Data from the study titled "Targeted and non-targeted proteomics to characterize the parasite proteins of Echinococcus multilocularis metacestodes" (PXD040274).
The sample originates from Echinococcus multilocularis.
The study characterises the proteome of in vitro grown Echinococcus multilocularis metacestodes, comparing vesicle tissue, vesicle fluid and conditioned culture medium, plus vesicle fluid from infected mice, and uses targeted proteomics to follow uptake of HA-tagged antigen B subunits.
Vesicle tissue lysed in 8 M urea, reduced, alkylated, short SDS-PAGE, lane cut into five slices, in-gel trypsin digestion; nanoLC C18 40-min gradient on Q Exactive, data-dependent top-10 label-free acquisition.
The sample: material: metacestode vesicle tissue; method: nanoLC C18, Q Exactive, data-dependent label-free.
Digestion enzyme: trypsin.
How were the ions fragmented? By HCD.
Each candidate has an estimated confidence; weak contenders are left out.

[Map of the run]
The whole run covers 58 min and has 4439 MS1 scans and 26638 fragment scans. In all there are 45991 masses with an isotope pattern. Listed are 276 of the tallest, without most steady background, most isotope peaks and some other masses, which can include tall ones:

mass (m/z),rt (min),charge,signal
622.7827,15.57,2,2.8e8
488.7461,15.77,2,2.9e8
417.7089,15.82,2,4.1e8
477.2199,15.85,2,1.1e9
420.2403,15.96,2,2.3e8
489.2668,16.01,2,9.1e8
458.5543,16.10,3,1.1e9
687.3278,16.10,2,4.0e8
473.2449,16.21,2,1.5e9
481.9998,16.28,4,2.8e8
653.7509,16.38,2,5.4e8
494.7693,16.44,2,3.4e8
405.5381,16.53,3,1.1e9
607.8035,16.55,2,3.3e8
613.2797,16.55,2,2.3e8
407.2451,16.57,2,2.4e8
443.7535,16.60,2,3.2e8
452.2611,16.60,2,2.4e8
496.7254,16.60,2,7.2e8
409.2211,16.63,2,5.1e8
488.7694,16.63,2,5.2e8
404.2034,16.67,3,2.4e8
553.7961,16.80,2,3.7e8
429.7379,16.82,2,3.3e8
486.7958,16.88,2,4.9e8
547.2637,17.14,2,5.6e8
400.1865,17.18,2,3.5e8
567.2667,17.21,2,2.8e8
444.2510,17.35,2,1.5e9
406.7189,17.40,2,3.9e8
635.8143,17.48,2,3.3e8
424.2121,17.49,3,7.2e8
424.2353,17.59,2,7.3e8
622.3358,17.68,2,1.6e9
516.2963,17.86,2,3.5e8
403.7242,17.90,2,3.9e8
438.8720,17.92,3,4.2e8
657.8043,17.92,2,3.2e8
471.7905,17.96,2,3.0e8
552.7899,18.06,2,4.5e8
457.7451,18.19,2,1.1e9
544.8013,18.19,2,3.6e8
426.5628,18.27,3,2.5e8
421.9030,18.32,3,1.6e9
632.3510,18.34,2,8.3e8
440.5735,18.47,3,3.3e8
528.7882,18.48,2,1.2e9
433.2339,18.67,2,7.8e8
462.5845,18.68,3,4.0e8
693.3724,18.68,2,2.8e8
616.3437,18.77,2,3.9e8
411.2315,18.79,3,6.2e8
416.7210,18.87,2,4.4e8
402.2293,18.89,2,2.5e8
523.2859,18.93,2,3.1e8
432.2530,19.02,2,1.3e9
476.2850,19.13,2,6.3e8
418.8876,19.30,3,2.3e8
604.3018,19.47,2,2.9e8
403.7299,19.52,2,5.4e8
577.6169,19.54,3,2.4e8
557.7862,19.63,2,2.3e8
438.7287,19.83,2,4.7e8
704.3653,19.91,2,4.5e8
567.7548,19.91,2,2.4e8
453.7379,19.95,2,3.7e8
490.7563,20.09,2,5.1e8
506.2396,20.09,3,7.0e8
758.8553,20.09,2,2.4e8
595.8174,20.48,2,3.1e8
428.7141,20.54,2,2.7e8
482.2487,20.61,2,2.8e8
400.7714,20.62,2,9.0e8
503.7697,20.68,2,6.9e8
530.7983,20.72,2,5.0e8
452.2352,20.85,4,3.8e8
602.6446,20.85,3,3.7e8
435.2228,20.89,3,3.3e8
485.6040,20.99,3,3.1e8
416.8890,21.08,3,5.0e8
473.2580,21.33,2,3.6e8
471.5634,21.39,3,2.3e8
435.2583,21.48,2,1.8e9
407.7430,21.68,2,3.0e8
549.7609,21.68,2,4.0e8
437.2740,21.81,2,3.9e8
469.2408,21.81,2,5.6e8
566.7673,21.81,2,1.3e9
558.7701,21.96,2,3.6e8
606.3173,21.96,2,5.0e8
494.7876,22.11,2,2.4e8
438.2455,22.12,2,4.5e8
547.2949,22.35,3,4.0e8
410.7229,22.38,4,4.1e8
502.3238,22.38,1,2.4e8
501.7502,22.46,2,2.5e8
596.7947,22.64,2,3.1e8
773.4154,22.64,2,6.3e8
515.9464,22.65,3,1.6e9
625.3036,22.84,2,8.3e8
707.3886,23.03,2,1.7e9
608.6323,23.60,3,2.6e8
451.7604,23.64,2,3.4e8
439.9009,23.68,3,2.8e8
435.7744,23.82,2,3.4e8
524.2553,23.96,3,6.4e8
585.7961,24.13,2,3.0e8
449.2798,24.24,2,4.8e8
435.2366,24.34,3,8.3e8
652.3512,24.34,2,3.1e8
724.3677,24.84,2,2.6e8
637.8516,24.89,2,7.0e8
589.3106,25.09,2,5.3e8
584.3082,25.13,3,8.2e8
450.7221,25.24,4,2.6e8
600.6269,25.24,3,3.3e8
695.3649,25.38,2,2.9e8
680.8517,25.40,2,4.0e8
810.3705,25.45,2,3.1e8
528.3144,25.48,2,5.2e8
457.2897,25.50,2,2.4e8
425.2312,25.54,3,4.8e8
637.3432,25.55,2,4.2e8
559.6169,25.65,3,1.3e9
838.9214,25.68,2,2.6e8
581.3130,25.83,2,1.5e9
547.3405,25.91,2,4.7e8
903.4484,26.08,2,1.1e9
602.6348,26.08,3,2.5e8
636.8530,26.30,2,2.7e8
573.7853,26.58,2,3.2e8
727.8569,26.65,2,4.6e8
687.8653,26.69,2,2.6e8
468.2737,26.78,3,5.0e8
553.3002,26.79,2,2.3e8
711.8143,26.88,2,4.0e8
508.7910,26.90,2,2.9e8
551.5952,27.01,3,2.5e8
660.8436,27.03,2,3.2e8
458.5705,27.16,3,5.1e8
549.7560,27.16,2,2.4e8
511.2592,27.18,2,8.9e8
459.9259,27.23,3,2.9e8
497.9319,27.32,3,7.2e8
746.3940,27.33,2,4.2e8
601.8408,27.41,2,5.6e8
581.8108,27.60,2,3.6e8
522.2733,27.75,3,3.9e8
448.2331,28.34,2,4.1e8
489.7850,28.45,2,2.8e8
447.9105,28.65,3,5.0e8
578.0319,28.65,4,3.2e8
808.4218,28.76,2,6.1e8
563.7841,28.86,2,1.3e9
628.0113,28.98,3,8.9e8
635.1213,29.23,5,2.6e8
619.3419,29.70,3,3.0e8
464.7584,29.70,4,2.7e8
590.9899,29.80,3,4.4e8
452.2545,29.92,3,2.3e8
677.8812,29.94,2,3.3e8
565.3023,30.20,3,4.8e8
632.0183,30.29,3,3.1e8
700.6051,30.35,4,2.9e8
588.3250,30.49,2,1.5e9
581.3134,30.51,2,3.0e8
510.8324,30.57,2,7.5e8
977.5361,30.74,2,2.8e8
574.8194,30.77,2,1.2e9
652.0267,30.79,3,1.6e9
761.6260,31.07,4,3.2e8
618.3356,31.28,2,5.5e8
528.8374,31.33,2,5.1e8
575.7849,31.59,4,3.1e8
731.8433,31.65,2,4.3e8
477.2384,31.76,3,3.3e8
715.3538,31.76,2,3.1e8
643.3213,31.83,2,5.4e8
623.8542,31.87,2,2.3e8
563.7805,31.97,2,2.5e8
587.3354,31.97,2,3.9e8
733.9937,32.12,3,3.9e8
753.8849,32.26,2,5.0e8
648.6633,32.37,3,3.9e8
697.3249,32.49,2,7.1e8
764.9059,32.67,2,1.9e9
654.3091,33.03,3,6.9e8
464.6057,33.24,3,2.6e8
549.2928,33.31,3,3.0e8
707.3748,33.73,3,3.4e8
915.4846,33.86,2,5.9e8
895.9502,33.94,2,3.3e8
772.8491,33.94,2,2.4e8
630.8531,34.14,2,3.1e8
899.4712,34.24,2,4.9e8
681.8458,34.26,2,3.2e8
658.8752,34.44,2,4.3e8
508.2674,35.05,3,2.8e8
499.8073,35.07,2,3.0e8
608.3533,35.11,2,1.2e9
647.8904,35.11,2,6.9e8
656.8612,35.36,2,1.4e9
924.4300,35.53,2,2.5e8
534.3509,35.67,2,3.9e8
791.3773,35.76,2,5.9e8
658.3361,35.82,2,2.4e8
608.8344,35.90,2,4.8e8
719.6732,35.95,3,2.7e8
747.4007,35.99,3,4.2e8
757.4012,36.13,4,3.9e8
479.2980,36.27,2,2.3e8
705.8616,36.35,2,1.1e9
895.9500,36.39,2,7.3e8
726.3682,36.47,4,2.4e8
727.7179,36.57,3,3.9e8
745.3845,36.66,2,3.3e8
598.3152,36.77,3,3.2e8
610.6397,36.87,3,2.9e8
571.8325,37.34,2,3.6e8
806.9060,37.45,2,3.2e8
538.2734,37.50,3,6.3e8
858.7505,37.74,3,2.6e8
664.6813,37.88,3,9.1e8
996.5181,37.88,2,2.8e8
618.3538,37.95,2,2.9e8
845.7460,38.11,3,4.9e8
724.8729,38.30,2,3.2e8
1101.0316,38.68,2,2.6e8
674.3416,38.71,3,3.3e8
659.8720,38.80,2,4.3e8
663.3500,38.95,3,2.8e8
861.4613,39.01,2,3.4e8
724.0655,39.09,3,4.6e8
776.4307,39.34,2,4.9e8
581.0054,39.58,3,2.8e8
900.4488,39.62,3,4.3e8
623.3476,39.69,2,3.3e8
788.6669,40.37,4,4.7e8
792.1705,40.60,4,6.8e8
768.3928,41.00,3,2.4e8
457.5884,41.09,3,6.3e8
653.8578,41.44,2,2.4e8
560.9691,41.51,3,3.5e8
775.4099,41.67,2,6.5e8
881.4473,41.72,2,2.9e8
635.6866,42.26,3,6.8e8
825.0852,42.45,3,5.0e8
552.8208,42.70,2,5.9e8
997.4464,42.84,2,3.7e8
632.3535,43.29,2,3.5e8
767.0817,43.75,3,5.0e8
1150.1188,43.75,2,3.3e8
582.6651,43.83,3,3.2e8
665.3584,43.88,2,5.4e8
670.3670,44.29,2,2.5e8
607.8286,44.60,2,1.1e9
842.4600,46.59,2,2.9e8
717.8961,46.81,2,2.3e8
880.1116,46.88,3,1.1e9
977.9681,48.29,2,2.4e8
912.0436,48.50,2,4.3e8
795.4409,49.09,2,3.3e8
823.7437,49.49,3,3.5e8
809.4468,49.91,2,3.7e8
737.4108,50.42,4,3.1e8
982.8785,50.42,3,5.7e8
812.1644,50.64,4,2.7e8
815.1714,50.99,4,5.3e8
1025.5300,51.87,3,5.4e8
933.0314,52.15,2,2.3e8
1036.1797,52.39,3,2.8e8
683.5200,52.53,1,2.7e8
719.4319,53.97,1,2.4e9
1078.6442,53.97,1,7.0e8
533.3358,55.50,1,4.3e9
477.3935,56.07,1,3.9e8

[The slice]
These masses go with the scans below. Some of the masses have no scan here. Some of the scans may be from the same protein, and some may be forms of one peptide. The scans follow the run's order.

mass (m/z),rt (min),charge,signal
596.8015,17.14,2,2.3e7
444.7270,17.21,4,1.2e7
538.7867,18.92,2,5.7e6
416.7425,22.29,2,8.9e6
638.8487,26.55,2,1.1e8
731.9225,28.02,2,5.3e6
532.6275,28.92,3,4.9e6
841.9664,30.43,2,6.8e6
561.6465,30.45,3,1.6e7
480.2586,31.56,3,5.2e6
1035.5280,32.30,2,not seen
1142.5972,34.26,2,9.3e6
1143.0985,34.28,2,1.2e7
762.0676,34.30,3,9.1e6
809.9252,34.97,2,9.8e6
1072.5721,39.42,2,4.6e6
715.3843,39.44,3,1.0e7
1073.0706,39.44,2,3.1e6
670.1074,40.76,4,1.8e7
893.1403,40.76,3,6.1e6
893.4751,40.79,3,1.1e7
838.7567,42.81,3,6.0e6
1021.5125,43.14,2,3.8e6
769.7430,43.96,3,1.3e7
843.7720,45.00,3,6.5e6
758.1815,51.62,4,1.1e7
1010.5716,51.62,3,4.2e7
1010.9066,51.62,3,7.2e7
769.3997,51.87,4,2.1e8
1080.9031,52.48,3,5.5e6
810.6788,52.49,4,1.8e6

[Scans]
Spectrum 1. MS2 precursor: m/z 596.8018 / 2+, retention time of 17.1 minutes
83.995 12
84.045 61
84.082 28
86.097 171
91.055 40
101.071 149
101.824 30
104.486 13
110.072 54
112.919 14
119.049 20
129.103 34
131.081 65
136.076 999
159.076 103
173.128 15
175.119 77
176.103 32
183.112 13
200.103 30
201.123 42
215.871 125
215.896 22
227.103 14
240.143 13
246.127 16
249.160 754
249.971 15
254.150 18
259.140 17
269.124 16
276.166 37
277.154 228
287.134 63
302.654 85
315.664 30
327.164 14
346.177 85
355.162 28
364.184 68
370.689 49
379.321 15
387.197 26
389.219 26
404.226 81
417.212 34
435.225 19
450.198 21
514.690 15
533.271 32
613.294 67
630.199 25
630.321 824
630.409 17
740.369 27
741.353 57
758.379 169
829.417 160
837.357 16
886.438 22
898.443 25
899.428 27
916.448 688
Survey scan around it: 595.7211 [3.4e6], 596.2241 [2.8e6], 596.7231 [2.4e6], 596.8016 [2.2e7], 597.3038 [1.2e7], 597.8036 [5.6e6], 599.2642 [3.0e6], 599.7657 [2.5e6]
Call: YLSAQPEQTR
Assignment confidence: firm, 99%
Peaks accounted for: [(84.045, "immonium E-H2O"), (86.097, "immonium L/I"), (101.071, "immonium Q"), (131.081, "int SA-CO"), (136.076, "immonium Y"), (159.076, "int SA"), (173.128, "int LS-CO"), (175.119, "y1"), (183.112, "int LS-H2O"), (200.103, "int AQ"), (201.123, "int LS"), (227.103, "int PE"), (249.160, "a2"), (269.124, "int SAQ-H2O"), (276.166, "y2"), (277.154, "b2"), (287.134, "int SAQ"), (315.664, "y5^2"), (346.177, "b3-H2O"), (355.162, "int QPE"), (364.184, "b3"), (370.689, "y6-H2O^2"), (387.197, "y3-NH3"), (404.226, "y3"), (417.212, "b4-H2O"), (435.225, "b4"), (533.271, "y4"), (613.294, "y5-NH3"), (630.321, "y5"), (740.369, "y6-H2O"), (741.353, "y6-NH3"), (758.379, "y6"), (829.417, "y7"), (898.443, "y8-H2O"), (899.428, "b8-H2O"), (916.448, "y8")]

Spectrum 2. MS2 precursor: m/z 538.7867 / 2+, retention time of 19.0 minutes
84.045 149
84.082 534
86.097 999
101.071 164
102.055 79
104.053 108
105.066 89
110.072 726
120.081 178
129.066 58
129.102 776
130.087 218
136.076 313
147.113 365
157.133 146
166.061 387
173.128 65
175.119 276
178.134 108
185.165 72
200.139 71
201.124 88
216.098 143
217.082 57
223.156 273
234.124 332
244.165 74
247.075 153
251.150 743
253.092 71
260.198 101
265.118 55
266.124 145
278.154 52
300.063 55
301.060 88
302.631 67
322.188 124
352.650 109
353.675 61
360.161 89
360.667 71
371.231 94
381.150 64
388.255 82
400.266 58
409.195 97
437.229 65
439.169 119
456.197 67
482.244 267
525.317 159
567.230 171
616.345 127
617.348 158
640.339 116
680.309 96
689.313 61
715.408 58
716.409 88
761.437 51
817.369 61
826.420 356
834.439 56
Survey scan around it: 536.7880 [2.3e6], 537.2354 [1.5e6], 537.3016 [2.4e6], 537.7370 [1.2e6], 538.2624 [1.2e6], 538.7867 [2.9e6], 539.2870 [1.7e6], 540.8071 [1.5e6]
Call: LHWDHQLK
Assignment confidence: firm, 99%
Peaks accounted for: [(84.045, "immonium Q-NH3"), (84.082, "immonium K-NH3"), (86.097, "immonium L/I"), (101.071, "immonium Q"), (110.072, "immonium H"), (129.102, "y1-H2O"), (130.087, "y1-NH3"), (147.113, "y1"), (223.156, "a2"), (251.150, "b2"), (253.092, "int DH"), (260.198, "y2"), (266.124, "int HQ"), (371.231, "y3-NH3"), (381.150, "int DHQ"), (388.255, "y3"), (409.195, "b6^2"), (437.229, "b3"), (439.169, "int HWD"), (482.244, "y7^2"), (525.317, "y4"), (567.230, "int WDHQ"), (640.339, "y5"), (689.313, "b5"), (817.369, "b6"), (826.420, "y6")]

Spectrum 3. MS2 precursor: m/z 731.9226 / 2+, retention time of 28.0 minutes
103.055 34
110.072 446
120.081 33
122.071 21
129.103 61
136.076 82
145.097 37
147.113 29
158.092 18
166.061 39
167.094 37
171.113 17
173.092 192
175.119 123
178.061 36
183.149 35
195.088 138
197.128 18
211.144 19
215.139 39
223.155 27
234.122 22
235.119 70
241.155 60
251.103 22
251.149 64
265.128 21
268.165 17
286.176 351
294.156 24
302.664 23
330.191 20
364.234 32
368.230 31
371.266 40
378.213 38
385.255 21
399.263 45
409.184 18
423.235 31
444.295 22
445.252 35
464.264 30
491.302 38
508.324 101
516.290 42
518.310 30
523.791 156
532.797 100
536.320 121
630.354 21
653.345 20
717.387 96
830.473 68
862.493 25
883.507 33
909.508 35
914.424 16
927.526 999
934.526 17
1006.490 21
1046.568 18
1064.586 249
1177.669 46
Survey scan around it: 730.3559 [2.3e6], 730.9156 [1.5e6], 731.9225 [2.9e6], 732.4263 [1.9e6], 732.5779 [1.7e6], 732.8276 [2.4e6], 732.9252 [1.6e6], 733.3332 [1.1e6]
Call: TALIHPLSSGTPLR
Assignment confidence: firm, 99%
Peaks accounted for: [(110.072, "immonium H"), (145.097, "a2"), (158.092, "y1-NH3"), (173.092, "b2"), (175.119, "y1"), (183.149, "int PL-CO"), (211.144, "int PL"), (223.155, "int IH-CO"), (235.119, "int HP"), (251.149, "int IH"), (268.165, "b3-H2O"), (286.176, "b3"), (364.234, "int LIH"), (368.230, "y3-NH3"), (371.266, "a4"), (385.255, "y3"), (399.263, "b4"), (464.264, "y9^2"), (508.324, "a5"), (518.310, "b5-H2O"), (523.791, "y10-H2O^2"), (532.797, "y10^2"), (536.320, "b5"), (630.354, "y6"), (717.387, "y7"), (830.473, "y8"), (909.508, "y9-H2O"), (927.526, "y9"), (1046.568, "y10-H2O"), (1064.586, "y10"), (1177.669, "y11")]

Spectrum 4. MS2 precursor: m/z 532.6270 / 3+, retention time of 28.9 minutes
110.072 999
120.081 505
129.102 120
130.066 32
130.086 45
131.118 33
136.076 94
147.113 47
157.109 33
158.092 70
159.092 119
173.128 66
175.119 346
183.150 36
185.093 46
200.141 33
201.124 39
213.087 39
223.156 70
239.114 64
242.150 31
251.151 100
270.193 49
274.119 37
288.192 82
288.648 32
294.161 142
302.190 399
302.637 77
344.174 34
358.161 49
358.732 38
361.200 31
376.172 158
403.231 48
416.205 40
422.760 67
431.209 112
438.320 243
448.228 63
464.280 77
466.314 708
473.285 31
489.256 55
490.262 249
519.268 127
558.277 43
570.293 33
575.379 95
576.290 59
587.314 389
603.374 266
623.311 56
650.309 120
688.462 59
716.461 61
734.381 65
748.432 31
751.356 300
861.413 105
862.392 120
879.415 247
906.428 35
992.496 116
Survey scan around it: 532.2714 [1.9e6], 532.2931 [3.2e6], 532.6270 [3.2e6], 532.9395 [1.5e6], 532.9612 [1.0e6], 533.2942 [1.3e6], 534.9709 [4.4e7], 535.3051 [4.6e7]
Call: RLPVHLQTMASWR via the M+1 peak
Assignment confidence: firm, 99%
Peaks accounted for: [(110.072, "immonium H"), (157.109, "y1-H2O"), (158.092, "y1-NH3"), (159.092, "immonium W"), (175.119, "y1"), (223.156, "int HL-CO"), (242.150, "int LQ"), (251.151, "int HL"), (270.193, "b2"), (274.119, "int SW"), (302.190, "b5^2"), (344.174, "y2-NH3"), (358.732, "b6^2"), (361.200, "y2"), (422.760, "b7^2"), (438.320, "a4"), (448.228, "y3"), (464.280, "b8-H2O^2"), (466.314, "b4"), (473.285, "b8^2"), (519.268, "y4"), (575.379, "a5"), (603.374, "b5"), (650.309, "y5"), (688.462, "a6"), (716.461, "b6"), (751.356, "y6"), (862.392, "y7-NH3"), (879.415, "y7"), (992.496, "y8")]

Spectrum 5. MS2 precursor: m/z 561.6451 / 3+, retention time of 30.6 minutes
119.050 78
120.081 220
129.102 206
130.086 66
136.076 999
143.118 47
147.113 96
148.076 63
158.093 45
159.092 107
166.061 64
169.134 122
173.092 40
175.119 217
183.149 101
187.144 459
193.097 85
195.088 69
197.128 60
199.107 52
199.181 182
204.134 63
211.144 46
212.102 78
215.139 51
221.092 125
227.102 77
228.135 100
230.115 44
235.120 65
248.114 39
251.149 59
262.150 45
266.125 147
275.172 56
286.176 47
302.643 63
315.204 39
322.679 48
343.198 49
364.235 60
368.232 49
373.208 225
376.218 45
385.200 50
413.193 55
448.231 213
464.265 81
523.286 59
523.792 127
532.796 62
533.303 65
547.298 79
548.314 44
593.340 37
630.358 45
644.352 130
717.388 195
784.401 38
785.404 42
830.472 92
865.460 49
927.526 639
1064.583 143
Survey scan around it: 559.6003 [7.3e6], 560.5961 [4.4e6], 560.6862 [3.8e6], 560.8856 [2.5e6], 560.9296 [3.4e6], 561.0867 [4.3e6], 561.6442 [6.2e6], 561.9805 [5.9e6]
Against scan 3, this peptide measures about 220.08 Da heavier. Shared peaks include that scan's y1, y6, y7, y8, y9, y9^2, y10 and y10^2.
Call: YGTALIHPLSSGTPLR
Assignment confidence: good, 90%
Peaks accounted for: [(136.076, "immonium Y"), (158.093, "y1-NH3"), (173.092, "int TA"), (175.119, "y1"), (183.149, "int PL-CO"), (193.097, "a2"), (199.107, "int TP"), (211.144, "int PL"), (212.102, "int GTA-H2O"), (221.092, "b2"), (230.115, "int GTA"), (235.120, "int HP"), (251.149, "int IH"), (286.176, "int TAL"), (343.198, "int GTAL"), (364.235, "int LIH"), (368.232, "y3-NH3"), (464.265, "y9^2"), (523.792, "y10-H2O^2"), (532.796, "y10^2"), (533.303, "y10^2 isotope"), (630.358, "y6"), (717.388, "y7"), (830.472, "y8"), (927.526, "y9"), (1064.583, "y10")]

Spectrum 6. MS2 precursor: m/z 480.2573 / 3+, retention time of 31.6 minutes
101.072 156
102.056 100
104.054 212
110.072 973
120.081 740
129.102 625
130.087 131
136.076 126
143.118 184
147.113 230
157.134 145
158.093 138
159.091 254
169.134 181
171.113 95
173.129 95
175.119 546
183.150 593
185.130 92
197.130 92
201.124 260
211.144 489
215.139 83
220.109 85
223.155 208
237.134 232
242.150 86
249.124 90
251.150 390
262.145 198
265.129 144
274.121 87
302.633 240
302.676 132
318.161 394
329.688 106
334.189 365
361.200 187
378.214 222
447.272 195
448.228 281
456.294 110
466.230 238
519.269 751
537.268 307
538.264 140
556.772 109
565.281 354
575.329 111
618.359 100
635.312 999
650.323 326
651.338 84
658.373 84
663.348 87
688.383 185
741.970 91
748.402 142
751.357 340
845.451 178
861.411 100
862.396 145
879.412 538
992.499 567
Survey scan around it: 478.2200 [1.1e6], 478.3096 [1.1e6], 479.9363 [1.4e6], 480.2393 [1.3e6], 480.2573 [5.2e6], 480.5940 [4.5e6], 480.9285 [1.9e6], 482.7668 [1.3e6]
Call: LPVHLQTMASWR
Assignment confidence: firm, 99%
Peaks accounted for: [(101.072, "immonium Q"), (104.054, "immonium M"), (110.072, "immonium H"), (158.093, "y1-NH3"), (159.091, "immonium W"), (169.134, "int PV-CO"), (175.119, "y1"), (183.150, "a2"), (197.130, "int PV"), (211.144, "b2"), (223.155, "int HL-CO"), (237.134, "int VH"), (242.150, "int LQ"), (251.150, "int HL"), (274.121, "int SW"), (334.189, "int PVH"), (361.200, "y2"), (447.272, "b4"), (448.228, "y3"), (519.269, "y4"), (556.772, "y9-NH3^2"), (565.281, "y9^2"), (575.329, "int PVHLQ"), (663.348, "y11^2"), (751.357, "y6"), (861.411, "y7-H2O"), (862.396, "y7-NH3"), (879.412, "y7"), (992.499, "y8")]

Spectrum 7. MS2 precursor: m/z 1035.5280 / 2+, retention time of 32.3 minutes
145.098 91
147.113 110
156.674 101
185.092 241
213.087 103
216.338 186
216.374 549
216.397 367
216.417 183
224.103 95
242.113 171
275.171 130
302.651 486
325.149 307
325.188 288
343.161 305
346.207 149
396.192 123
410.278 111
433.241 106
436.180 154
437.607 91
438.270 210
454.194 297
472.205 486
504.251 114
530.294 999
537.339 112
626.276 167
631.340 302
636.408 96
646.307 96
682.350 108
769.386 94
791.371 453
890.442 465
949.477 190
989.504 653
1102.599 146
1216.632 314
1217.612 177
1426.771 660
Call: TAPSGTEPINIVVC(cam)TPSAGAK
Assignment confidence: firm, 99%
Peaks accounted for: [(145.098, "a2"), (147.113, "y1"), (185.092, "int PS"), (224.103, "int PSG-H2O"), (242.113, "int PSG"), (275.171, "y3"), (325.188, "int PIN"), (343.161, "int PSGT"), (346.207, "y4"), (396.192, "b5-H2O"), (433.241, "y5"), (438.270, "int PINI"), (472.205, "int PSGTE"), (530.294, "y6"), (537.339, "int PINIV"), (626.276, "b7-H2O"), (631.340, "y7"), (636.408, "int PINIVV"), (791.371, "y8"), (890.442, "y9"), (949.477, "y19^2"), (989.504, "y10"), (1102.599, "y11"), (1216.632, "y12"), (1426.771, "y14")]

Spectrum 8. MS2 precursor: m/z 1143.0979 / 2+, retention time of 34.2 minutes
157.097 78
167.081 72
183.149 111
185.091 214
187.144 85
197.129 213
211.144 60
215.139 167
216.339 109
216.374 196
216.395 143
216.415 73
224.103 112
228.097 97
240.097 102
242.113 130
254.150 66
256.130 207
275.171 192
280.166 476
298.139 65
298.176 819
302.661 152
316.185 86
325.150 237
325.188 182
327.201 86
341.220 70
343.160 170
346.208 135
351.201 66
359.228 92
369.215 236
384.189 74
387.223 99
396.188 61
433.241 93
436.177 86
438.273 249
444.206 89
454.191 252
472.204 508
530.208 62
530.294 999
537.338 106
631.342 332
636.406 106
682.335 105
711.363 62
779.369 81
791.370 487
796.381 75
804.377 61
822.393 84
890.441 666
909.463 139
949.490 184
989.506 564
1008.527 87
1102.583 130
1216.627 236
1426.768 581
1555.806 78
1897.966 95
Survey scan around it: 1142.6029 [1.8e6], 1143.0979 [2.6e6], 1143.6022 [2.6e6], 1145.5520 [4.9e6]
Call: LTTAPSGTEPINIVVC(cam)TPSAGAK via the M+1 peak
Assignment confidence: firm, 99%
Peaks accounted for: [(157.097, "int PS-CO"), (167.081, "int PS-H2O"), (183.149, "int PI-CO"), (185.091, "int PS"), (187.144, "a2"), (197.129, "b2-H2O"), (211.144, "int PI"), (215.139, "b2"), (224.103, "int PSG-H2O"), (242.113, "int PSG"), (256.130, "int APS"), (275.171, "y3"), (298.176, "b3-H2O"), (316.185, "b3"), (325.188, "int PIN"), (327.201, "int NIV"), (341.220, "int INI"), (343.160, "int PSGT"), (346.208, "y4"), (359.228, "a4"), (369.215, "b4-H2O"), (384.189, "int PSAGA"), (387.223, "b4"), (433.241, "y5"), (438.273, "int PINI"), (472.204, "int PSGTE"), (530.294, "y6"), (537.338, "int PINIV"), (631.342, "y7"), (636.406, "int PINIVV"), (711.363, "b8-H2O"), (791.370, "y8"), (890.441, "y9"), (949.490, "y19^2"), (989.506, "y10"), (1102.583, "y11"), (1216.627, "y12"), (1426.768, "y14"), (1555.806, "y15"), (1897.966, "y19")]

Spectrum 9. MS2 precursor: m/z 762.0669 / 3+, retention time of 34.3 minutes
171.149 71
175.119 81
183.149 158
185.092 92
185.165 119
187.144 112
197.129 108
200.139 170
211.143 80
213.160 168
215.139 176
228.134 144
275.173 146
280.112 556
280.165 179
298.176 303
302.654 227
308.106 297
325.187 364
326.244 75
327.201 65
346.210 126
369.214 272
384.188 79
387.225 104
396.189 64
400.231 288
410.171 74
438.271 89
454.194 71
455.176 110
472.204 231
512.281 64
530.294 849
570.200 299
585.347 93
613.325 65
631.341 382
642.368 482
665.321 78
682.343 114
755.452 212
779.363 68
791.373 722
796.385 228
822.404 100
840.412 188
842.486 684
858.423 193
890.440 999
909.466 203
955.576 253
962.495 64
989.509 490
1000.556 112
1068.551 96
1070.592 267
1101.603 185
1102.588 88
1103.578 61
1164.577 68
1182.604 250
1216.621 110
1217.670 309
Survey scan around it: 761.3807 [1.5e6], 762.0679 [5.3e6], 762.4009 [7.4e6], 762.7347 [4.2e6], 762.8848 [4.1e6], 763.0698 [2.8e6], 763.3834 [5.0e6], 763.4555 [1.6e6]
Compared with scan 7, the neutral mass is about 214.14 Da heavier. The peaks in common include that scan's y3, y4, y6, y7, y8, y9, y10 and y11.
Call: LTTAPSGTEPINIVVC(cam)TPSAGAK
Assignment confidence: firm, 99%
Peaks accounted for: [(183.149, "int PI-CO"), (185.092, "int PS"), (185.165, "int IV-CO"), (187.144, "a2"), (197.129, "b2-H2O"), (200.139, "y2-H2O"), (211.143, "int PI"), (213.160, "int IV"), (215.139, "b2"), (228.134, "int IN"), (275.173, "y3"), (298.176, "b3-H2O"), (325.187, "int PIN"), (327.201, "int NIV"), (346.210, "y4"), (369.214, "b4-H2O"), (384.188, "int PSAGA"), (387.225, "b4"), (396.189, "y8^2"), (438.271, "int PINI"), (472.204, "int PSGTE"), (512.281, "y6-H2O"), (530.294, "y6"), (613.325, "y7-H2O"), (631.341, "y7"), (791.373, "y8"), (840.412, "b9-H2O"), (858.423, "b9"), (890.440, "y9"), (989.509, "y10"), (1068.551, "b11"), (1102.588, "y11"), (1182.604, "b12")]
Further peaks fit a co-eluting peptide: C(cam)FFDISIGGKPAGR, 2+, precursor 762.89. Ions: y1 175.119, b2 308.106, y4 400.231, b3 455.176, b4 570.200, y6 585.347, y7 642.368, y8 755.452, y9 842.486, y11 1070.592, y12 1217.670

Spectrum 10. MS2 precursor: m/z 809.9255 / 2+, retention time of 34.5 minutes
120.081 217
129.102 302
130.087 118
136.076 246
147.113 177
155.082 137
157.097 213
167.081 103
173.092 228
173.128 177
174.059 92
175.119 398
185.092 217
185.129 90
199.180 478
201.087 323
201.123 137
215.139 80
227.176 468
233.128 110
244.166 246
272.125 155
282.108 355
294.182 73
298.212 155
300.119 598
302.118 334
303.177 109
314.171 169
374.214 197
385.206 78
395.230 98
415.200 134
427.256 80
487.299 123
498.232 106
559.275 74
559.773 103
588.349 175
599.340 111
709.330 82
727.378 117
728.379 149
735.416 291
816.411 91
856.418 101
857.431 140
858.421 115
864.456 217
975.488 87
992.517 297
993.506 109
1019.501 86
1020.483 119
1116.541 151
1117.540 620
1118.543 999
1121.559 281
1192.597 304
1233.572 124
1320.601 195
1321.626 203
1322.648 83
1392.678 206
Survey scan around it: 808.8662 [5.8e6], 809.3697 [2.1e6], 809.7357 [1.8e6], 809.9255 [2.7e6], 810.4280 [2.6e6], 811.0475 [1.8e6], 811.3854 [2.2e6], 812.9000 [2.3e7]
Call: LLAEAEQEFTLAQR
Assignment confidence: firm, 99%
Peaks accounted for: [(120.081, "immonium F"), (175.119, "y1"), (199.180, "a2"), (227.176, "b2"), (272.125, "int AEA"), (298.212, "b3"), (303.177, "y2"), (314.171, "int LAE"), (374.214, "y3"), (385.206, "int LAEA"), (427.256, "b4"), (487.299, "y4"), (588.349, "y5"), (735.416, "y6"), (864.456, "y7"), (975.488, "y8-NH3"), (992.517, "y8"), (1121.559, "y9"), (1192.597, "y10"), (1392.678, "y12")]

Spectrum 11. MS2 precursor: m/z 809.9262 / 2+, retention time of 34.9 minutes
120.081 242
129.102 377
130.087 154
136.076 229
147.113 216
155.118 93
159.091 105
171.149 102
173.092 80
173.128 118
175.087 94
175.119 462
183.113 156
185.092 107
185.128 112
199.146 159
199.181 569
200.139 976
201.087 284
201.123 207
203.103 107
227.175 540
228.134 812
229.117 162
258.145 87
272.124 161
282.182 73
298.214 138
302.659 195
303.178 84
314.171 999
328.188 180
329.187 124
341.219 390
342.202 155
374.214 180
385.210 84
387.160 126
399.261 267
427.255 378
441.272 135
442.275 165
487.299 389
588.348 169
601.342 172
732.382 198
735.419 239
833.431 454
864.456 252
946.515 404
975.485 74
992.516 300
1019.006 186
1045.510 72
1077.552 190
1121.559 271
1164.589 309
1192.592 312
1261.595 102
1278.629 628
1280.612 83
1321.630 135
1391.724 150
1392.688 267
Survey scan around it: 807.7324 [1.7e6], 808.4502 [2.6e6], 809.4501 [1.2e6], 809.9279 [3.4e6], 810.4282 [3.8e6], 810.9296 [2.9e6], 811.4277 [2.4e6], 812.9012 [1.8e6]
Same precursor as scan 10 and at about the same time. The peaks in common include that scan's y4, y5, y6, y7, y8, y9, y10 and y12.
Call: LLAEAEQEFTLAQR
Assignment confidence: firm, 99%
Peaks accounted for: [(120.081, "immonium F"), (175.119, "y1"), (199.181, "a2"), (227.175, "b2"), (272.124, "int AEA"), (298.214, "b3"), (303.178, "y2"), (314.171, "int LAE"), (374.214, "y3"), (385.210, "int LAEA"), (399.261, "a4"), (427.255, "b4"), (487.299, "y4"), (588.348, "y5"), (735.419, "y6"), (864.456, "y7"), (975.485, "y8-NH3"), (992.516, "y8"), (1121.559, "y9"), (1192.592, "y10"), (1321.630, "y11"), (1392.688, "y12")]

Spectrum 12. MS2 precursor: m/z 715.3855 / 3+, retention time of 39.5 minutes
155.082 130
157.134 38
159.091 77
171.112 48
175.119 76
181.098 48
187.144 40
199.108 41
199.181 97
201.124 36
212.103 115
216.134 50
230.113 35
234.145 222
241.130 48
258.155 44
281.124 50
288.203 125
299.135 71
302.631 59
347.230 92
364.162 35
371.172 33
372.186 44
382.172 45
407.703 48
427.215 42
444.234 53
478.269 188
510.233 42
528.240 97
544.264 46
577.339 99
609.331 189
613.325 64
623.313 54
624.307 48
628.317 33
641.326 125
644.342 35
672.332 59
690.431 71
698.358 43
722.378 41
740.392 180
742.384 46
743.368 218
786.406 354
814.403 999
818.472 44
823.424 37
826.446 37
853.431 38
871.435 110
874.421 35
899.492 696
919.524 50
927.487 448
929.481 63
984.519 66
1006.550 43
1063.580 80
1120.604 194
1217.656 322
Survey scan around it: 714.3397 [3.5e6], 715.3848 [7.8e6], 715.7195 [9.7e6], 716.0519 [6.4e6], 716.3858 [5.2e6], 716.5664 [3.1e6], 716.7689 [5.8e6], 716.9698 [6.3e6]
Call: TRWPMAAIPGGSTQLVMLSK
Assignment confidence: firm, 99%
Peaks accounted for: [(155.082, "int PG"), (159.091, "immonium W"), (201.124, "int LS"), (212.103, "int PGG"), (216.134, "y2-H2O"), (230.113, "int TQ"), (234.145, "y2"), (241.130, "b2-NH3"), (258.155, "b2"), (299.135, "int PGGS"), (347.230, "y3"), (371.172, "int PMAA"), (372.186, "b6^2"), (407.703, "b7^2"), (427.215, "b3-NH3"), (444.234, "b3"), (478.269, "y4"), (528.240, "int PGGSTQ"), (577.339, "y5"), (609.331, "y12^2"), (672.332, "b5"), (743.368, "b6"), (786.406, "a7"), (814.403, "b7"), (818.472, "y7"), (899.492, "a8"), (919.524, "y8"), (927.487, "b8"), (1006.550, "y9"), (1063.580, "y10"), (1120.604, "y11"), (1217.656, "y12")]

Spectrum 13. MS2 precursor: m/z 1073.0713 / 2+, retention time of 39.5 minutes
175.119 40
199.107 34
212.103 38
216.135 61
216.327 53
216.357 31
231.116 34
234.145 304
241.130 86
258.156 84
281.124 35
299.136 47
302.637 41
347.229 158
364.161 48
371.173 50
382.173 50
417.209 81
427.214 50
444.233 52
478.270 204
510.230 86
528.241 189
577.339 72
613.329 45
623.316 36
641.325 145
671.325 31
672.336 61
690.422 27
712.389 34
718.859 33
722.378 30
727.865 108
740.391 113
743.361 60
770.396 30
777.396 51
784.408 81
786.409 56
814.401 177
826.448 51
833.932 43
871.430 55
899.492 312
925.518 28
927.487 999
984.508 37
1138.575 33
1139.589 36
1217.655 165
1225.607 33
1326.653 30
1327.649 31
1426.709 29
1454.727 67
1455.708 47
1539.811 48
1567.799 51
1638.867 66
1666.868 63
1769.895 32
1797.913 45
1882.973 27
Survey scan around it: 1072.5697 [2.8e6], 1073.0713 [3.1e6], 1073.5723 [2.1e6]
Call: TRWPMAAIPGGSTQLVMLSK via the M+1 peak
Assignment confidence: firm, 99%
Peaks accounted for: [(212.103, "int PGG"), (216.135, "y2-H2O"), (231.116, "int VM"), (234.145, "y2"), (241.130, "b2-NH3"), (258.156, "b2"), (299.136, "int PGGS"), (347.229, "y3"), (371.173, "int PMAA"), (427.214, "b3-NH3"), (444.233, "b3"), (478.270, "y4"), (528.241, "int PGGSTQ"), (577.339, "y5"), (672.336, "b5"), (690.422, "y6"), (718.859, "b14-H2O^2"), (727.865, "b14^2"), (743.361, "b6"), (784.408, "b15^2"), (786.409, "a7"), (814.401, "b7"), (833.932, "b16^2"), (899.492, "a8"), (927.487, "b8"), (1138.575, "b11"), (1217.655, "y12"), (1225.607, "b12"), (1326.653, "b13"), (1327.649, "b13 isotope"), (1454.727, "b14"), (1539.811, "a15"), (1567.799, "b15"), (1638.867, "a16"), (1666.868, "b16"), (1797.913, "b17")]

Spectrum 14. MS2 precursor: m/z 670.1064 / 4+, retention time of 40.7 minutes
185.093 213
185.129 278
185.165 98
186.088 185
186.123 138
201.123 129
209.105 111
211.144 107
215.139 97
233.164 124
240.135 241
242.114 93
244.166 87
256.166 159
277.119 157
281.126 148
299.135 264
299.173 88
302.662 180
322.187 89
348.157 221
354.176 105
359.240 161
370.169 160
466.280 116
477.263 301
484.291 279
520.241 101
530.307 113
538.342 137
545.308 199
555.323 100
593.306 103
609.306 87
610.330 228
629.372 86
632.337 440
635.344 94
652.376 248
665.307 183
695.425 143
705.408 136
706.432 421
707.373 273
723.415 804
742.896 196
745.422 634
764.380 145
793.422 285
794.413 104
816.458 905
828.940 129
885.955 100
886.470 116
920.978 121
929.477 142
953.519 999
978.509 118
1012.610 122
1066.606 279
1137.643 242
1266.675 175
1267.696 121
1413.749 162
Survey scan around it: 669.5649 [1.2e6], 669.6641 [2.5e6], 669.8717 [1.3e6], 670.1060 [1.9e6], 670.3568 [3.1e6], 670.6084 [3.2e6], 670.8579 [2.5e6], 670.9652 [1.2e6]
Call: ANGKLPAAPSNATAFEALHALSGELAR
Assignment confidence: firm, 99%
Peaks accounted for: [(185.093, "int PS"), (185.129, "int AL"), (186.088, "b2"), (186.123, "int GK"), (201.123, "int LS"), (209.105, "int HA"), (211.144, "int LP"), (240.135, "int PAA"), (277.119, "int FE"), (281.126, "int PSN-H2O"), (299.135, "int PSN"), (322.187, "int ALH"), (348.157, "int AFE"), (354.176, "b4-NH3"), (359.240, "y3"), (466.280, "b5-H2O"), (477.263, "y9^2"), (484.291, "b5"), (545.308, "y5"), (632.337, "y6"), (652.376, "b7"), (695.425, "a8"), (705.408, "b8-H2O"), (707.373, "y13^2"), (723.415, "b8"), (742.896, "y14^2"), (745.422, "y7"), (793.422, "y15^2"), (816.458, "y8"), (828.940, "y16^2"), (885.955, "y17^2"), (929.477, "y18^2"), (953.519, "y9"), (1066.606, "y10"), (1137.643, "y11"), (1266.675, "y12"), (1413.749, "y13")]

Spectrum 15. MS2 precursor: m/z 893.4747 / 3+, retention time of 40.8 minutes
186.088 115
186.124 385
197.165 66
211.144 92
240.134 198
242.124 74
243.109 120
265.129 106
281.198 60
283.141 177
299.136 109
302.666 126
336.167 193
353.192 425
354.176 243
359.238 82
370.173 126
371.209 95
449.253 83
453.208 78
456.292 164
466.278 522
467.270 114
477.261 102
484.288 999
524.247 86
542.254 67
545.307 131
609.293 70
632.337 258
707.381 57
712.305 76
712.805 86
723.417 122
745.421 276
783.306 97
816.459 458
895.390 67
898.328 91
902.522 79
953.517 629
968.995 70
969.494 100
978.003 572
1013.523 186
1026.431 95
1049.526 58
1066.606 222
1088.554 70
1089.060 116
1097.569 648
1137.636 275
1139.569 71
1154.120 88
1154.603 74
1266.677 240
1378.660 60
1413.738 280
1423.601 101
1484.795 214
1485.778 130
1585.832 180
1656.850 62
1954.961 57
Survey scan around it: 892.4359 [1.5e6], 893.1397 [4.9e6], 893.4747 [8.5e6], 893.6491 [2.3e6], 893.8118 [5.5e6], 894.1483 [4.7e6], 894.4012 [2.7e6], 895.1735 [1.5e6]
Call: ANGKLPAAPSNATAFEALHALSGELAR via the M+1 peak
Assignment confidence: firm, 99%
Peaks accounted for: [(186.088, "b2"), (186.124, "int GK"), (211.144, "int LP"), (240.134, "int PAA"), (243.109, "b3"), (299.136, "int PSN"), (353.192, "b4-H2O"), (354.176, "b4-NH3"), (359.238, "y3"), (370.173, "int APSN"), (371.209, "b4"), (456.292, "a5"), (466.278, "b5-H2O"), (467.270, "b5-NH3"), (477.261, "y9^2"), (484.288, "b5"), (542.254, "int PSNATA"), (545.307, "y5"), (632.337, "y6"), (707.381, "y13^2"), (723.417, "b8"), (745.421, "y7"), (816.459, "y8"), (953.517, "y9"), (968.995, "y19-H2O^2"), (969.494, "y19-NH3^2"), (978.003, "y19^2"), (1013.523, "y20^2"), (1066.606, "y10"), (1088.554, "y22-H2O^2"), (1089.060, "y22-NH3^2"), (1097.569, "y22^2"), (1137.636, "y11"), (1154.120, "y23^2"), (1266.677, "y12"), (1413.738, "y13"), (1484.795, "y14"), (1585.832, "y15"), (1656.850, "y16")]

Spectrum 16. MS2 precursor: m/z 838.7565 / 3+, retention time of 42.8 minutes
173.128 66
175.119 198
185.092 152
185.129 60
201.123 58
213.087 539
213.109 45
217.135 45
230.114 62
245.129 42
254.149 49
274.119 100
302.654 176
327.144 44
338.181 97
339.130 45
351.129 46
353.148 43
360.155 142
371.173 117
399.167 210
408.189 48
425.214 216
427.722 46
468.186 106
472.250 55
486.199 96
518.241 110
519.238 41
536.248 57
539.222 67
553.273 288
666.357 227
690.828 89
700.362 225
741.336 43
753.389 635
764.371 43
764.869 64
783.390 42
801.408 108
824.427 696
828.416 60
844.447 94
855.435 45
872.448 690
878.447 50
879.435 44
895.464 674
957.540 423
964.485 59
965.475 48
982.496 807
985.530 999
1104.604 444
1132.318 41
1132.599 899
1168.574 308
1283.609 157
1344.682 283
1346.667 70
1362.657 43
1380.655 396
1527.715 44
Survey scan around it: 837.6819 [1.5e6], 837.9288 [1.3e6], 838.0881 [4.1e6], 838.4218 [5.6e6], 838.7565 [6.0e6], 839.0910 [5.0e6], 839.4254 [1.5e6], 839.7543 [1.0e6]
Call: SLDRLDTAIFPDWSAASIQSYR via the M+2 peak
Assignment confidence: firm, 99%
Peaks accounted for: [(173.128, "a2"), (175.119, "y1"), (185.092, "int PD-CO"), (185.129, "int AI"), (201.123, "b2"), (213.087, "int PD"), (213.109, "y3^2"), (217.135, "int FP-CO"), (230.114, "int SAA"), (245.129, "int FP"), (274.119, "int WS"), (338.181, "y2"), (360.155, "int FPD"), (399.167, "int PDW"), (408.189, "y3-NH3"), (425.214, "y3"), (427.722, "b8-H2O^2"), (472.250, "b4"), (486.199, "int PDWS"), (536.248, "y4-NH3"), (553.273, "y4"), (666.357, "y5"), (690.828, "y12^2"), (700.362, "b6"), (753.389, "y6"), (764.371, "y13^2"), (764.869, "y13^2 isotope"), (801.408, "b7"), (824.427, "y7"), (844.447, "a8"), (872.448, "b8"), (895.464, "y8"), (957.540, "a9"), (964.485, "y9-H2O"), (965.475, "y9-NH3"), (982.496, "y9"), (985.530, "b9"), (1104.604, "a10"), (1132.599, "b10"), (1168.574, "y10"), (1283.609, "y11"), (1344.682, "b12"), (1380.655, "y12"), (1527.715, "y13")]

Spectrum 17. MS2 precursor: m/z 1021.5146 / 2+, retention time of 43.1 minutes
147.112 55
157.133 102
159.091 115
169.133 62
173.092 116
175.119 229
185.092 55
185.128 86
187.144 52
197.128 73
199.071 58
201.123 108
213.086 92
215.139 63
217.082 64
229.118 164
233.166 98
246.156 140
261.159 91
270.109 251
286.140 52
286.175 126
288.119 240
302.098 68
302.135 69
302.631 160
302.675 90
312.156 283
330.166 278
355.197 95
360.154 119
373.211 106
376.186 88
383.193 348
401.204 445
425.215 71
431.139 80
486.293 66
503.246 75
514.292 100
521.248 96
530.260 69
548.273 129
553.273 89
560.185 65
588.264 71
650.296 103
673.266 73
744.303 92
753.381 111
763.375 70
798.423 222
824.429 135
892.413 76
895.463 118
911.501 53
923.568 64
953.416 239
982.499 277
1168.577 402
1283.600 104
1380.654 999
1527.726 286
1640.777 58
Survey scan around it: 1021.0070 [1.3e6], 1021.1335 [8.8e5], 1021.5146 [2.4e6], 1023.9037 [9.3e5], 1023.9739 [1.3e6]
Call: LDTAIFPDWSAASIQSYR via the M+1 peak
Assignment confidence: good, 90%
Peaks accounted for: [(157.133, "int AI-CO"), (159.091, "immonium W"), (173.092, "int TA"), (175.119, "y1"), (185.092, "int PD-CO"), (185.128, "int AI"), (199.071, "int DT-H2O"), (201.123, "a2"), (213.086, "int PD"), (217.082, "int DT"), (229.118, "b2"), (233.166, "int IF-CO"), (261.159, "int IF"), (270.109, "int DTA-H2O"), (286.175, "int TAI"), (288.119, "int DTA"), (312.156, "b3-H2O"), (330.166, "b3"), (360.154, "int FPD"), (373.211, "a4"), (383.193, "b4-H2O"), (401.204, "b4"), (425.215, "y3"), (486.293, "a5"), (514.292, "b5"), (553.273, "y4"), (753.381, "y6"), (824.429, "y7"), (895.463, "y8"), (982.499, "y9"), (1168.577, "y10"), (1283.600, "y11"), (1380.654, "y12"), (1527.726, "y13")]

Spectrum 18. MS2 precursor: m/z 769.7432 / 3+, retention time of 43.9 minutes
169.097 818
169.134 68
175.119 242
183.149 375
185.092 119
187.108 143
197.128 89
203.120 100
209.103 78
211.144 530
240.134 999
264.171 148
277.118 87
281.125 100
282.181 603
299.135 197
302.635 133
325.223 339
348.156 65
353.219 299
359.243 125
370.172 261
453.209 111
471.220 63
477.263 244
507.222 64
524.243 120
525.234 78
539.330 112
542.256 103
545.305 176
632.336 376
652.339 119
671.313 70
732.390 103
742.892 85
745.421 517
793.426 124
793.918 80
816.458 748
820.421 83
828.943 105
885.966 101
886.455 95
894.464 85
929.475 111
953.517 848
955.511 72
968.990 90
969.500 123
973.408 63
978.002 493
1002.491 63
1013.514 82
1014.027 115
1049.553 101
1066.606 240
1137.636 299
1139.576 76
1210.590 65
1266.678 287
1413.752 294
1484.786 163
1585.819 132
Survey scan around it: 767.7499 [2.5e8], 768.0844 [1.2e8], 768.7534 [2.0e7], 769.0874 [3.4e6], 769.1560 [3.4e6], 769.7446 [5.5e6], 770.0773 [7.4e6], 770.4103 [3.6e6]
Relative to scan 14, this peptide measures about 370.19 Da lighter. The peaks in common include that scan's y11, y12, y13, y14^2, y15^2, y16^2, y17^2 and y18^2. Shifted by that mass: that scan's b7 to 282.181 (b3 here), b8 to 353.219 (b4 here).
Call: LPAAPSNATAFEALHALSGELAR
Assignment confidence: firm, 99%
Peaks accounted for: [(169.097, "int PA"), (175.119, "y1"), (183.149, "a2"), (185.092, "int PS"), (209.103, "int HA"), (211.144, "b2"), (240.134, "int PAA"), (264.171, "b3-H2O"), (277.118, "int FE"), (281.125, "int PSN-H2O"), (282.181, "b3"), (299.135, "int PSN"), (325.223, "a4"), (348.156, "int AFE"), (353.219, "b4"), (359.243, "y3"), (370.172, "int APSN"), (471.220, "int PSNAT"), (477.263, "y9^2"), (542.256, "int PSNATA"), (545.305, "y5"), (632.336, "y6"), (742.892, "y14^2"), (745.421, "y7"), (793.426, "y15^2"), (816.458, "y8"), (820.421, "y16-NH3^2"), (828.943, "y16^2"), (885.966, "y17^2"), (894.464, "b10"), (929.475, "y18^2"), (953.517, "y9"), (968.990, "y19-H2O^2"), (969.500, "y19-NH3^2"), (978.002, "y19^2"), (1013.514, "y20^2"), (1066.606, "y10"), (1137.636, "y11"), (1266.678, "y12"), (1413.752, "y13"), (1484.786, "y14"), (1585.819, "y15")]

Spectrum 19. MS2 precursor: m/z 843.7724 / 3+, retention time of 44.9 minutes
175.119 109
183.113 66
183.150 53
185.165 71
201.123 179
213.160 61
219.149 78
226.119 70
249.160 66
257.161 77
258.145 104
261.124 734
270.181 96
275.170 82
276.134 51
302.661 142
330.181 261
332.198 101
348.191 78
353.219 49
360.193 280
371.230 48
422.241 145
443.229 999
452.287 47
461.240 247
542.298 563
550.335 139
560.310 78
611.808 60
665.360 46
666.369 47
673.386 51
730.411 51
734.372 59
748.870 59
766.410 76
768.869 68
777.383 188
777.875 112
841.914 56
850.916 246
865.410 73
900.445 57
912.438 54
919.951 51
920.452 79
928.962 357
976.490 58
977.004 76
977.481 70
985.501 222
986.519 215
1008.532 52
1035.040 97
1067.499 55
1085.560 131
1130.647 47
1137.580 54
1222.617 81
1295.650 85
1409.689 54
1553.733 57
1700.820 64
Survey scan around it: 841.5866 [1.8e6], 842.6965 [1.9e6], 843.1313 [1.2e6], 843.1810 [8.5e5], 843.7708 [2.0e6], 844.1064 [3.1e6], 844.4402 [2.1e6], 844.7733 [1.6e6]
Call: (ac)-AFVTVLGVFGSNGTENKTDKFQK
Assignment confidence: firm, 99%
Peaks accounted for: [(183.113, "int VT-H2O"), (185.165, "int VL-CO"), (201.123, "int VT"), (213.160, "int VL"), (257.161, "y2-H2O"), (258.145, "y2-NH3"), (261.124, "b2"), (270.181, "int VLG"), (275.170, "y2"), (276.134, "int FQ"), (330.181, "int FVT-H2O"), (332.198, "a3"), (348.191, "int FVT"), (360.193, "b3"), (371.230, "int TVLG"), (422.241, "y3"), (443.229, "b4-H2O"), (461.240, "b4"), (542.298, "b5-H2O"), (550.335, "y4"), (560.310, "b5"), (665.360, "y5"), (673.386, "b6"), (730.411, "b7"), (748.870, "y13^2"), (766.410, "y6"), (768.869, "y14-NH3^2"), (777.383, "y14^2"), (841.914, "y15-H2O^2"), (850.916, "y15^2"), (900.445, "y16^2"), (919.951, "y17-H2O^2"), (920.452, "y17-NH3^2"), (928.962, "y17^2"), (976.490, "y18-H2O^2"), (977.004, "y18-NH3^2"), (985.501, "y18^2"), (1008.532, "y8"), (1035.040, "y19^2"), (1085.560, "y20^2"), (1137.580, "y9"), (1295.650, "y11"), (1409.689, "y12"), (1553.733, "y14"), (1700.820, "y15")]

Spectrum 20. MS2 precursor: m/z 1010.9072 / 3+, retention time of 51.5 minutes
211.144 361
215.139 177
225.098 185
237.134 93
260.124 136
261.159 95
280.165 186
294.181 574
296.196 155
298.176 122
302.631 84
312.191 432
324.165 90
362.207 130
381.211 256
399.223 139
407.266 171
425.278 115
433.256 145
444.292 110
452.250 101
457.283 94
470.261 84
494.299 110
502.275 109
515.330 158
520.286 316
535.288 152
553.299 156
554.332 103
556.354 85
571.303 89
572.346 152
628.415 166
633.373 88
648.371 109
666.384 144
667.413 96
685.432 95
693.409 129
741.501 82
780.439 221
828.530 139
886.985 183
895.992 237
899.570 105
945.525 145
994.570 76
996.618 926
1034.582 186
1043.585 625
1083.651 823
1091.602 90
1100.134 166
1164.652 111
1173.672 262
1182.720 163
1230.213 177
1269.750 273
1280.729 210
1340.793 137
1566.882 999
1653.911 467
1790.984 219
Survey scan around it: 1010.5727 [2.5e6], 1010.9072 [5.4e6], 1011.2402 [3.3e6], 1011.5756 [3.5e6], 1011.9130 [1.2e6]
Call: TASPLTIFLPVVHSPEASVSPASLLAGLVR via the M+1 peak
Assignment confidence: firm, 99%
Peaks accounted for: [(211.144, "int PL"), (215.139, "int LT"), (225.098, "int HS"), (237.134, "int VH"), (260.124, "b3"), (261.159, "int IF"), (280.165, "int SPL-H2O"), (294.181, "int PLT-H2O"), (296.196, "int PVV"), (298.176, "int SPL"), (312.191, "int PLT"), (324.165, "int VHS"), (362.207, "int TIF"), (399.223, "int SPLT"), (425.278, "int PLTI"), (433.256, "int PVVH"), (444.292, "y4"), (452.250, "b5-H2O"), (457.283, "int FLPV"), (470.261, "b5"), (515.330, "y5"), (520.286, "int PVVHS"), (553.299, "b6-H2O"), (571.303, "b6"), (572.346, "int PLTIF"), (628.415, "y6"), (666.384, "b7-H2O"), (685.432, "int PLTIFL"), (741.501, "y7"), (828.530, "y8"), (886.985, "y18-H2O^2"), (895.992, "y18^2"), (899.570, "y9"), (945.525, "y19^2"), (996.618, "y10"), (1034.582, "y21-H2O^2"), (1043.585, "y21^2"), (1083.651, "y11"), (1091.602, "y22-NH3^2"), (1100.134, "y22^2"), (1164.652, "y23-H2O^2"), (1173.672, "y23^2"), (1182.720, "y12"), (1230.213, "y24^2"), (1269.750, "y13"), (1280.729, "y25^2"), (1340.793, "y14"), (1566.882, "y16"), (1653.911, "y17"), (1790.984, "y18")]

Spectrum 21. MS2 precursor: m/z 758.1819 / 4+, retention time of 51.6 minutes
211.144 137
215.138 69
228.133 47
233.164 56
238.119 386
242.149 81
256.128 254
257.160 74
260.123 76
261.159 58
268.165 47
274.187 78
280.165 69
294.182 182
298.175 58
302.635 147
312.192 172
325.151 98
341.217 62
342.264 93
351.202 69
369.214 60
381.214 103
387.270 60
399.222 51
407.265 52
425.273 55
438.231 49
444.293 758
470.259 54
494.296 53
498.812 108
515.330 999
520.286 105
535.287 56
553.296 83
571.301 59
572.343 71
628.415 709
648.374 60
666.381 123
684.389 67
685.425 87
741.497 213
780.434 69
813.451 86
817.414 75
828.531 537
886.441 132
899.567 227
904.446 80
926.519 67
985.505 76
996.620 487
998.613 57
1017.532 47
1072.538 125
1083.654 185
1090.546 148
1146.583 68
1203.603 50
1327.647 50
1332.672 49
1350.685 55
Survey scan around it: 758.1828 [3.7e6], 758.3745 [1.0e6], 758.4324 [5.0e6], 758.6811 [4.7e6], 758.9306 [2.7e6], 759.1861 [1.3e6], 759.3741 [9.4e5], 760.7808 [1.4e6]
Call: TASPLTIFLPVVHSPEASVSPASLLAGLVR
Assignment confidence: good, 90%
Peaks accounted for: [(211.144, "int PL"), (215.138, "int LT"), (233.164, "int IF-CO"), (238.119, "int ASP-H2O"), (242.149, "int LAG"), (256.128, "int ASP"), (257.160, "y2-NH3"), (260.123, "b3"), (261.159, "int IF"), (274.187, "y2"), (280.165, "int SPL-H2O"), (294.182, "int PLT-H2O"), (298.175, "int SPL"), (312.192, "int PLT"), (341.217, "int AGLV"), (369.214, "int ASPL"), (387.270, "y3"), (399.222, "int SPLT"), (425.273, "int PLTI"), (444.293, "y4"), (470.259, "b5"), (498.812, "y10^2"), (515.330, "y5"), (520.286, "int PVVHS"), (553.296, "b6-H2O"), (571.301, "b6"), (572.343, "int PLTIF"), (628.415, "y6"), (666.381, "b7-H2O"), (684.389, "b7"), (685.425, "int PLTIFL"), (741.497, "y7"), (813.451, "b8-H2O"), (828.531, "y8"), (899.567, "y9"), (996.620, "y10"), (1083.654, "y11")]

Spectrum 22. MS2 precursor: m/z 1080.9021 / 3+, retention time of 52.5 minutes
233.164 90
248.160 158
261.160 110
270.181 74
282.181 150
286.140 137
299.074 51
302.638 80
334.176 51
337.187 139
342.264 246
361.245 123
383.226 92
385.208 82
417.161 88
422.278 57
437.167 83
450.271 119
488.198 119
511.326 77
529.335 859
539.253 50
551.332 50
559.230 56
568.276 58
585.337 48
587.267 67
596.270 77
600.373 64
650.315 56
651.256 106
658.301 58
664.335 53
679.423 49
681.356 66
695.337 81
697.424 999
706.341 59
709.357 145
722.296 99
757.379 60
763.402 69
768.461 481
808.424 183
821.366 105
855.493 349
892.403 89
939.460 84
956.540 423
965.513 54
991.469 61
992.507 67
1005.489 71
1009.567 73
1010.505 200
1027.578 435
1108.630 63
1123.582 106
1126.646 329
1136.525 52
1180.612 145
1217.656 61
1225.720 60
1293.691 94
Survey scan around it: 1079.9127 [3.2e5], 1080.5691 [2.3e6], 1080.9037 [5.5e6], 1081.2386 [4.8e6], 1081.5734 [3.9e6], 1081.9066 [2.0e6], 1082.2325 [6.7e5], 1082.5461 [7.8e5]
Call: LFYDGLVMALGIYASDVDAVVATSAPAPALTK via the M+1 peak
Assignment confidence: firm, 99%
Peaks accounted for: [(233.164, "a2"), (248.160, "y2"), (261.160, "b2"), (270.181, "int GLV"), (282.181, "int PAL"), (286.140, "int DGL"), (334.176, "int GIY"), (337.187, "int APAP"), (361.245, "y3"), (383.226, "int PALT"), (385.208, "int DGLV"), (417.161, "int SDVD"), (437.167, "int YASD"), (450.271, "int PAPAL"), (511.326, "y5-H2O"), (529.335, "y5"), (539.253, "b4"), (568.276, "a5"), (596.270, "b5"), (600.373, "y6"), (681.356, "a6"), (697.424, "y7"), (709.357, "b6"), (768.461, "y8"), (808.424, "b7"), (855.493, "y9"), (939.460, "b8"), (956.540, "y10"), (1009.567, "y11-H2O"), (1010.505, "b9"), (1027.578, "y11"), (1108.630, "y12-H2O"), (1123.582, "b10"), (1126.646, "y12"), (1180.612, "b11"), (1225.720, "y13"), (1293.691, "b12")]

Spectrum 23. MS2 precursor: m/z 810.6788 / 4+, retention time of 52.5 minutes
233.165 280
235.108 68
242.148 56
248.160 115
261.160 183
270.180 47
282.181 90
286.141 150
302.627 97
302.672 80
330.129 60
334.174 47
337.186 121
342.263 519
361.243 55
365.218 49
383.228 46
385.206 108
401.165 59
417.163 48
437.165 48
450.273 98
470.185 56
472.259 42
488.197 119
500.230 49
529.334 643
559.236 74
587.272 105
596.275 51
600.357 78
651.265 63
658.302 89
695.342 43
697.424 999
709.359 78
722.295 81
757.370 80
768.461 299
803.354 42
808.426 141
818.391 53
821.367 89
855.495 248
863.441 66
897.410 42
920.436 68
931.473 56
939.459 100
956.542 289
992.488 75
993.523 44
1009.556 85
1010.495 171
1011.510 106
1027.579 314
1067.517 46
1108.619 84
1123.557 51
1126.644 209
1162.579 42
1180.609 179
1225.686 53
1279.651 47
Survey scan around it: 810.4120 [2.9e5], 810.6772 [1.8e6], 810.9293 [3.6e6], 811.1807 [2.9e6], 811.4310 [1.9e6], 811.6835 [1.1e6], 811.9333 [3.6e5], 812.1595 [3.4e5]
Call: LFYDGLVMALGIYASDVDAVVATSAPAPALTK
Assignment confidence: firm, 99%
Peaks accounted for: [(233.165, "a2"), (235.108, "int YA"), (242.148, "int ALG"), (248.160, "y2"), (261.160, "b2"), (270.180, "int GLV"), (282.181, "int PAL"), (286.141, "int DGL"), (330.129, "int DVD"), (334.174, "int GIY"), (337.186, "int APAP"), (361.243, "y3"), (383.228, "int PALT"), (385.206, "int DGLV"), (401.165, "int DVDA"), (417.163, "int SDVD"), (437.165, "int YASD"), (450.273, "int PAPAL"), (529.334, "y5"), (596.275, "b5"), (697.424, "y7"), (709.359, "b6"), (768.461, "y8"), (808.426, "b7"), (855.495, "y9"), (939.459, "b8"), (956.542, "y10"), (992.488, "b9-H2O"), (1009.556, "y11-H2O"), (1010.495, "b9"), (1027.579, "y11"), (1126.644, "y12"), (1180.609, "b11")]

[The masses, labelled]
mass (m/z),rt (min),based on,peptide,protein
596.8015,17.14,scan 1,YLSAQPEQTR,Microtubule associated protein 1S (A0A068XZZ3)
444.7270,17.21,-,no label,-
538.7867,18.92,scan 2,LHWDHQLK,Microtubule associated protein 1S (A0A068XZZ3)
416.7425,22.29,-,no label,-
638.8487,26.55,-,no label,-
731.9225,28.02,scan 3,TALIHPLSSGTPLR,Microtubule associated protein 1S (A0A068XZZ3)
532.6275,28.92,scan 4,RLPVHLQTMASWR via the M+1 peak,Microtubule associated protein 1S (A0A068XZZ3)
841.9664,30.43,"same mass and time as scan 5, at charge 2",YGTALIHPLSSGTPLR,Microtubule associated protein 1S (A0A068XZZ3)
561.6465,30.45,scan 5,YGTALIHPLSSGTPLR,Microtubule associated protein 1S (A0A068XZZ3)
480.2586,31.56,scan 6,LPVHLQTMASWR,Microtubule associated protein 1S (A0A068XZZ3)
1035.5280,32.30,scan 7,TAPSGTEPINIVVC(cam)TPSAGAK,Microtubule associated protein 1S (A0A068XZZ3)
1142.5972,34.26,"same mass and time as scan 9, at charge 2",LTTAPSGTEPINIVVC(cam)TPSAGAK,Microtubule associated protein 1S (A0A068XZZ3)
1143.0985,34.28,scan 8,LTTAPSGTEPINIVVC(cam)TPSAGAK via the M+1 peak,Microtubule associated protein 1S (A0A068XZZ3)
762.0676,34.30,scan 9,LTTAPSGTEPINIVVC(cam)TPSAGAK,Microtubule associated protein 1S (A0A068XZZ3)
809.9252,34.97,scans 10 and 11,LLAEAEQEFTLAQR,Microtubule associated protein 1S (A0A068XZZ3)
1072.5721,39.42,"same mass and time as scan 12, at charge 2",TRWPMAAIPGGSTQLVMLSK,Microtubule associated protein 1S (A0A068XZZ3)
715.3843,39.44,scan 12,TRWPMAAIPGGSTQLVMLSK,Microtubule associated protein 1S (A0A068XZZ3)
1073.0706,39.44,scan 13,TRWPMAAIPGGSTQLVMLSK via the M+1 peak,Microtubule associated protein 1S (A0A068XZZ3)
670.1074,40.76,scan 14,ANGKLPAAPSNATAFEALHALSGELAR,Microtubule associated protein 1S (A0A068XZZ3)
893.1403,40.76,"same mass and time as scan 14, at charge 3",ANGKLPAAPSNATAFEALHALSGELAR,Microtubule associated protein 1S (A0A068XZZ3)
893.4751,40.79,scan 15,ANGKLPAAPSNATAFEALHALSGELAR via the M+1 peak,Microtubule associated protein 1S (A0A068XZZ3)
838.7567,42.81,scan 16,SLDRLDTAIFPDWSAASIQSYR via the M+2 peak,Microtubule associated protein 1S (A0A068XZZ3)
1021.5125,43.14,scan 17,LDTAIFPDWSAASIQSYR via the M+1 peak,Microtubule associated protein 1S (A0A068XZZ3)
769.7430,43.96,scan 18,LPAAPSNATAFEALHALSGELAR,Microtubule associated protein 1S (A0A068XZZ3)
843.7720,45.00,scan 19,(ac)-AFVTVLGVFGSNGTENKTDKFQK,Microtubule associated protein 1S (A0A068XZZ3)
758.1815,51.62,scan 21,TASPLTIFLPVVHSPEASVSPASLLAGLVR,Microtubule associated protein 1S (A0A068XZZ3)
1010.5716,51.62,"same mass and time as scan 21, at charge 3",TASPLTIFLPVVHSPEASVSPASLLAGLVR,Microtubule associated protein 1S (A0A068XZZ3)
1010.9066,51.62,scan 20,TASPLTIFLPVVHSPEASVSPASLLAGLVR via the M+1 peak,Microtubule associated protein 1S (A0A068XZZ3)
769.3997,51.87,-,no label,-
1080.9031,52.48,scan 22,LFYDGLVMALGIYASDVDAVVATSAPAPALTK via the M+1 peak,Microtubule associated protein 1S (A0A068XZZ3)
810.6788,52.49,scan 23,LFYDGLVMALGIYASDVDAVVATSAPAPALTK,Microtubule associated protein 1S (A0A068XZZ3)

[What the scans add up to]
- Scans 1, 2, 3, 4, 5, 6, 7, 8, 9, 10, 11, 12, 13, 14, 15, 16, 17, 18, 19, 20, 21, 22 and 23: 17 peptides of Microtubule associated protein 1S (EmuJ_000346700, A0A068XZZ3). These scans cover residues 2-56, 60-75, 153-195, 198-259, 313-334, 389-398 and 434-463 of its 1946 residues.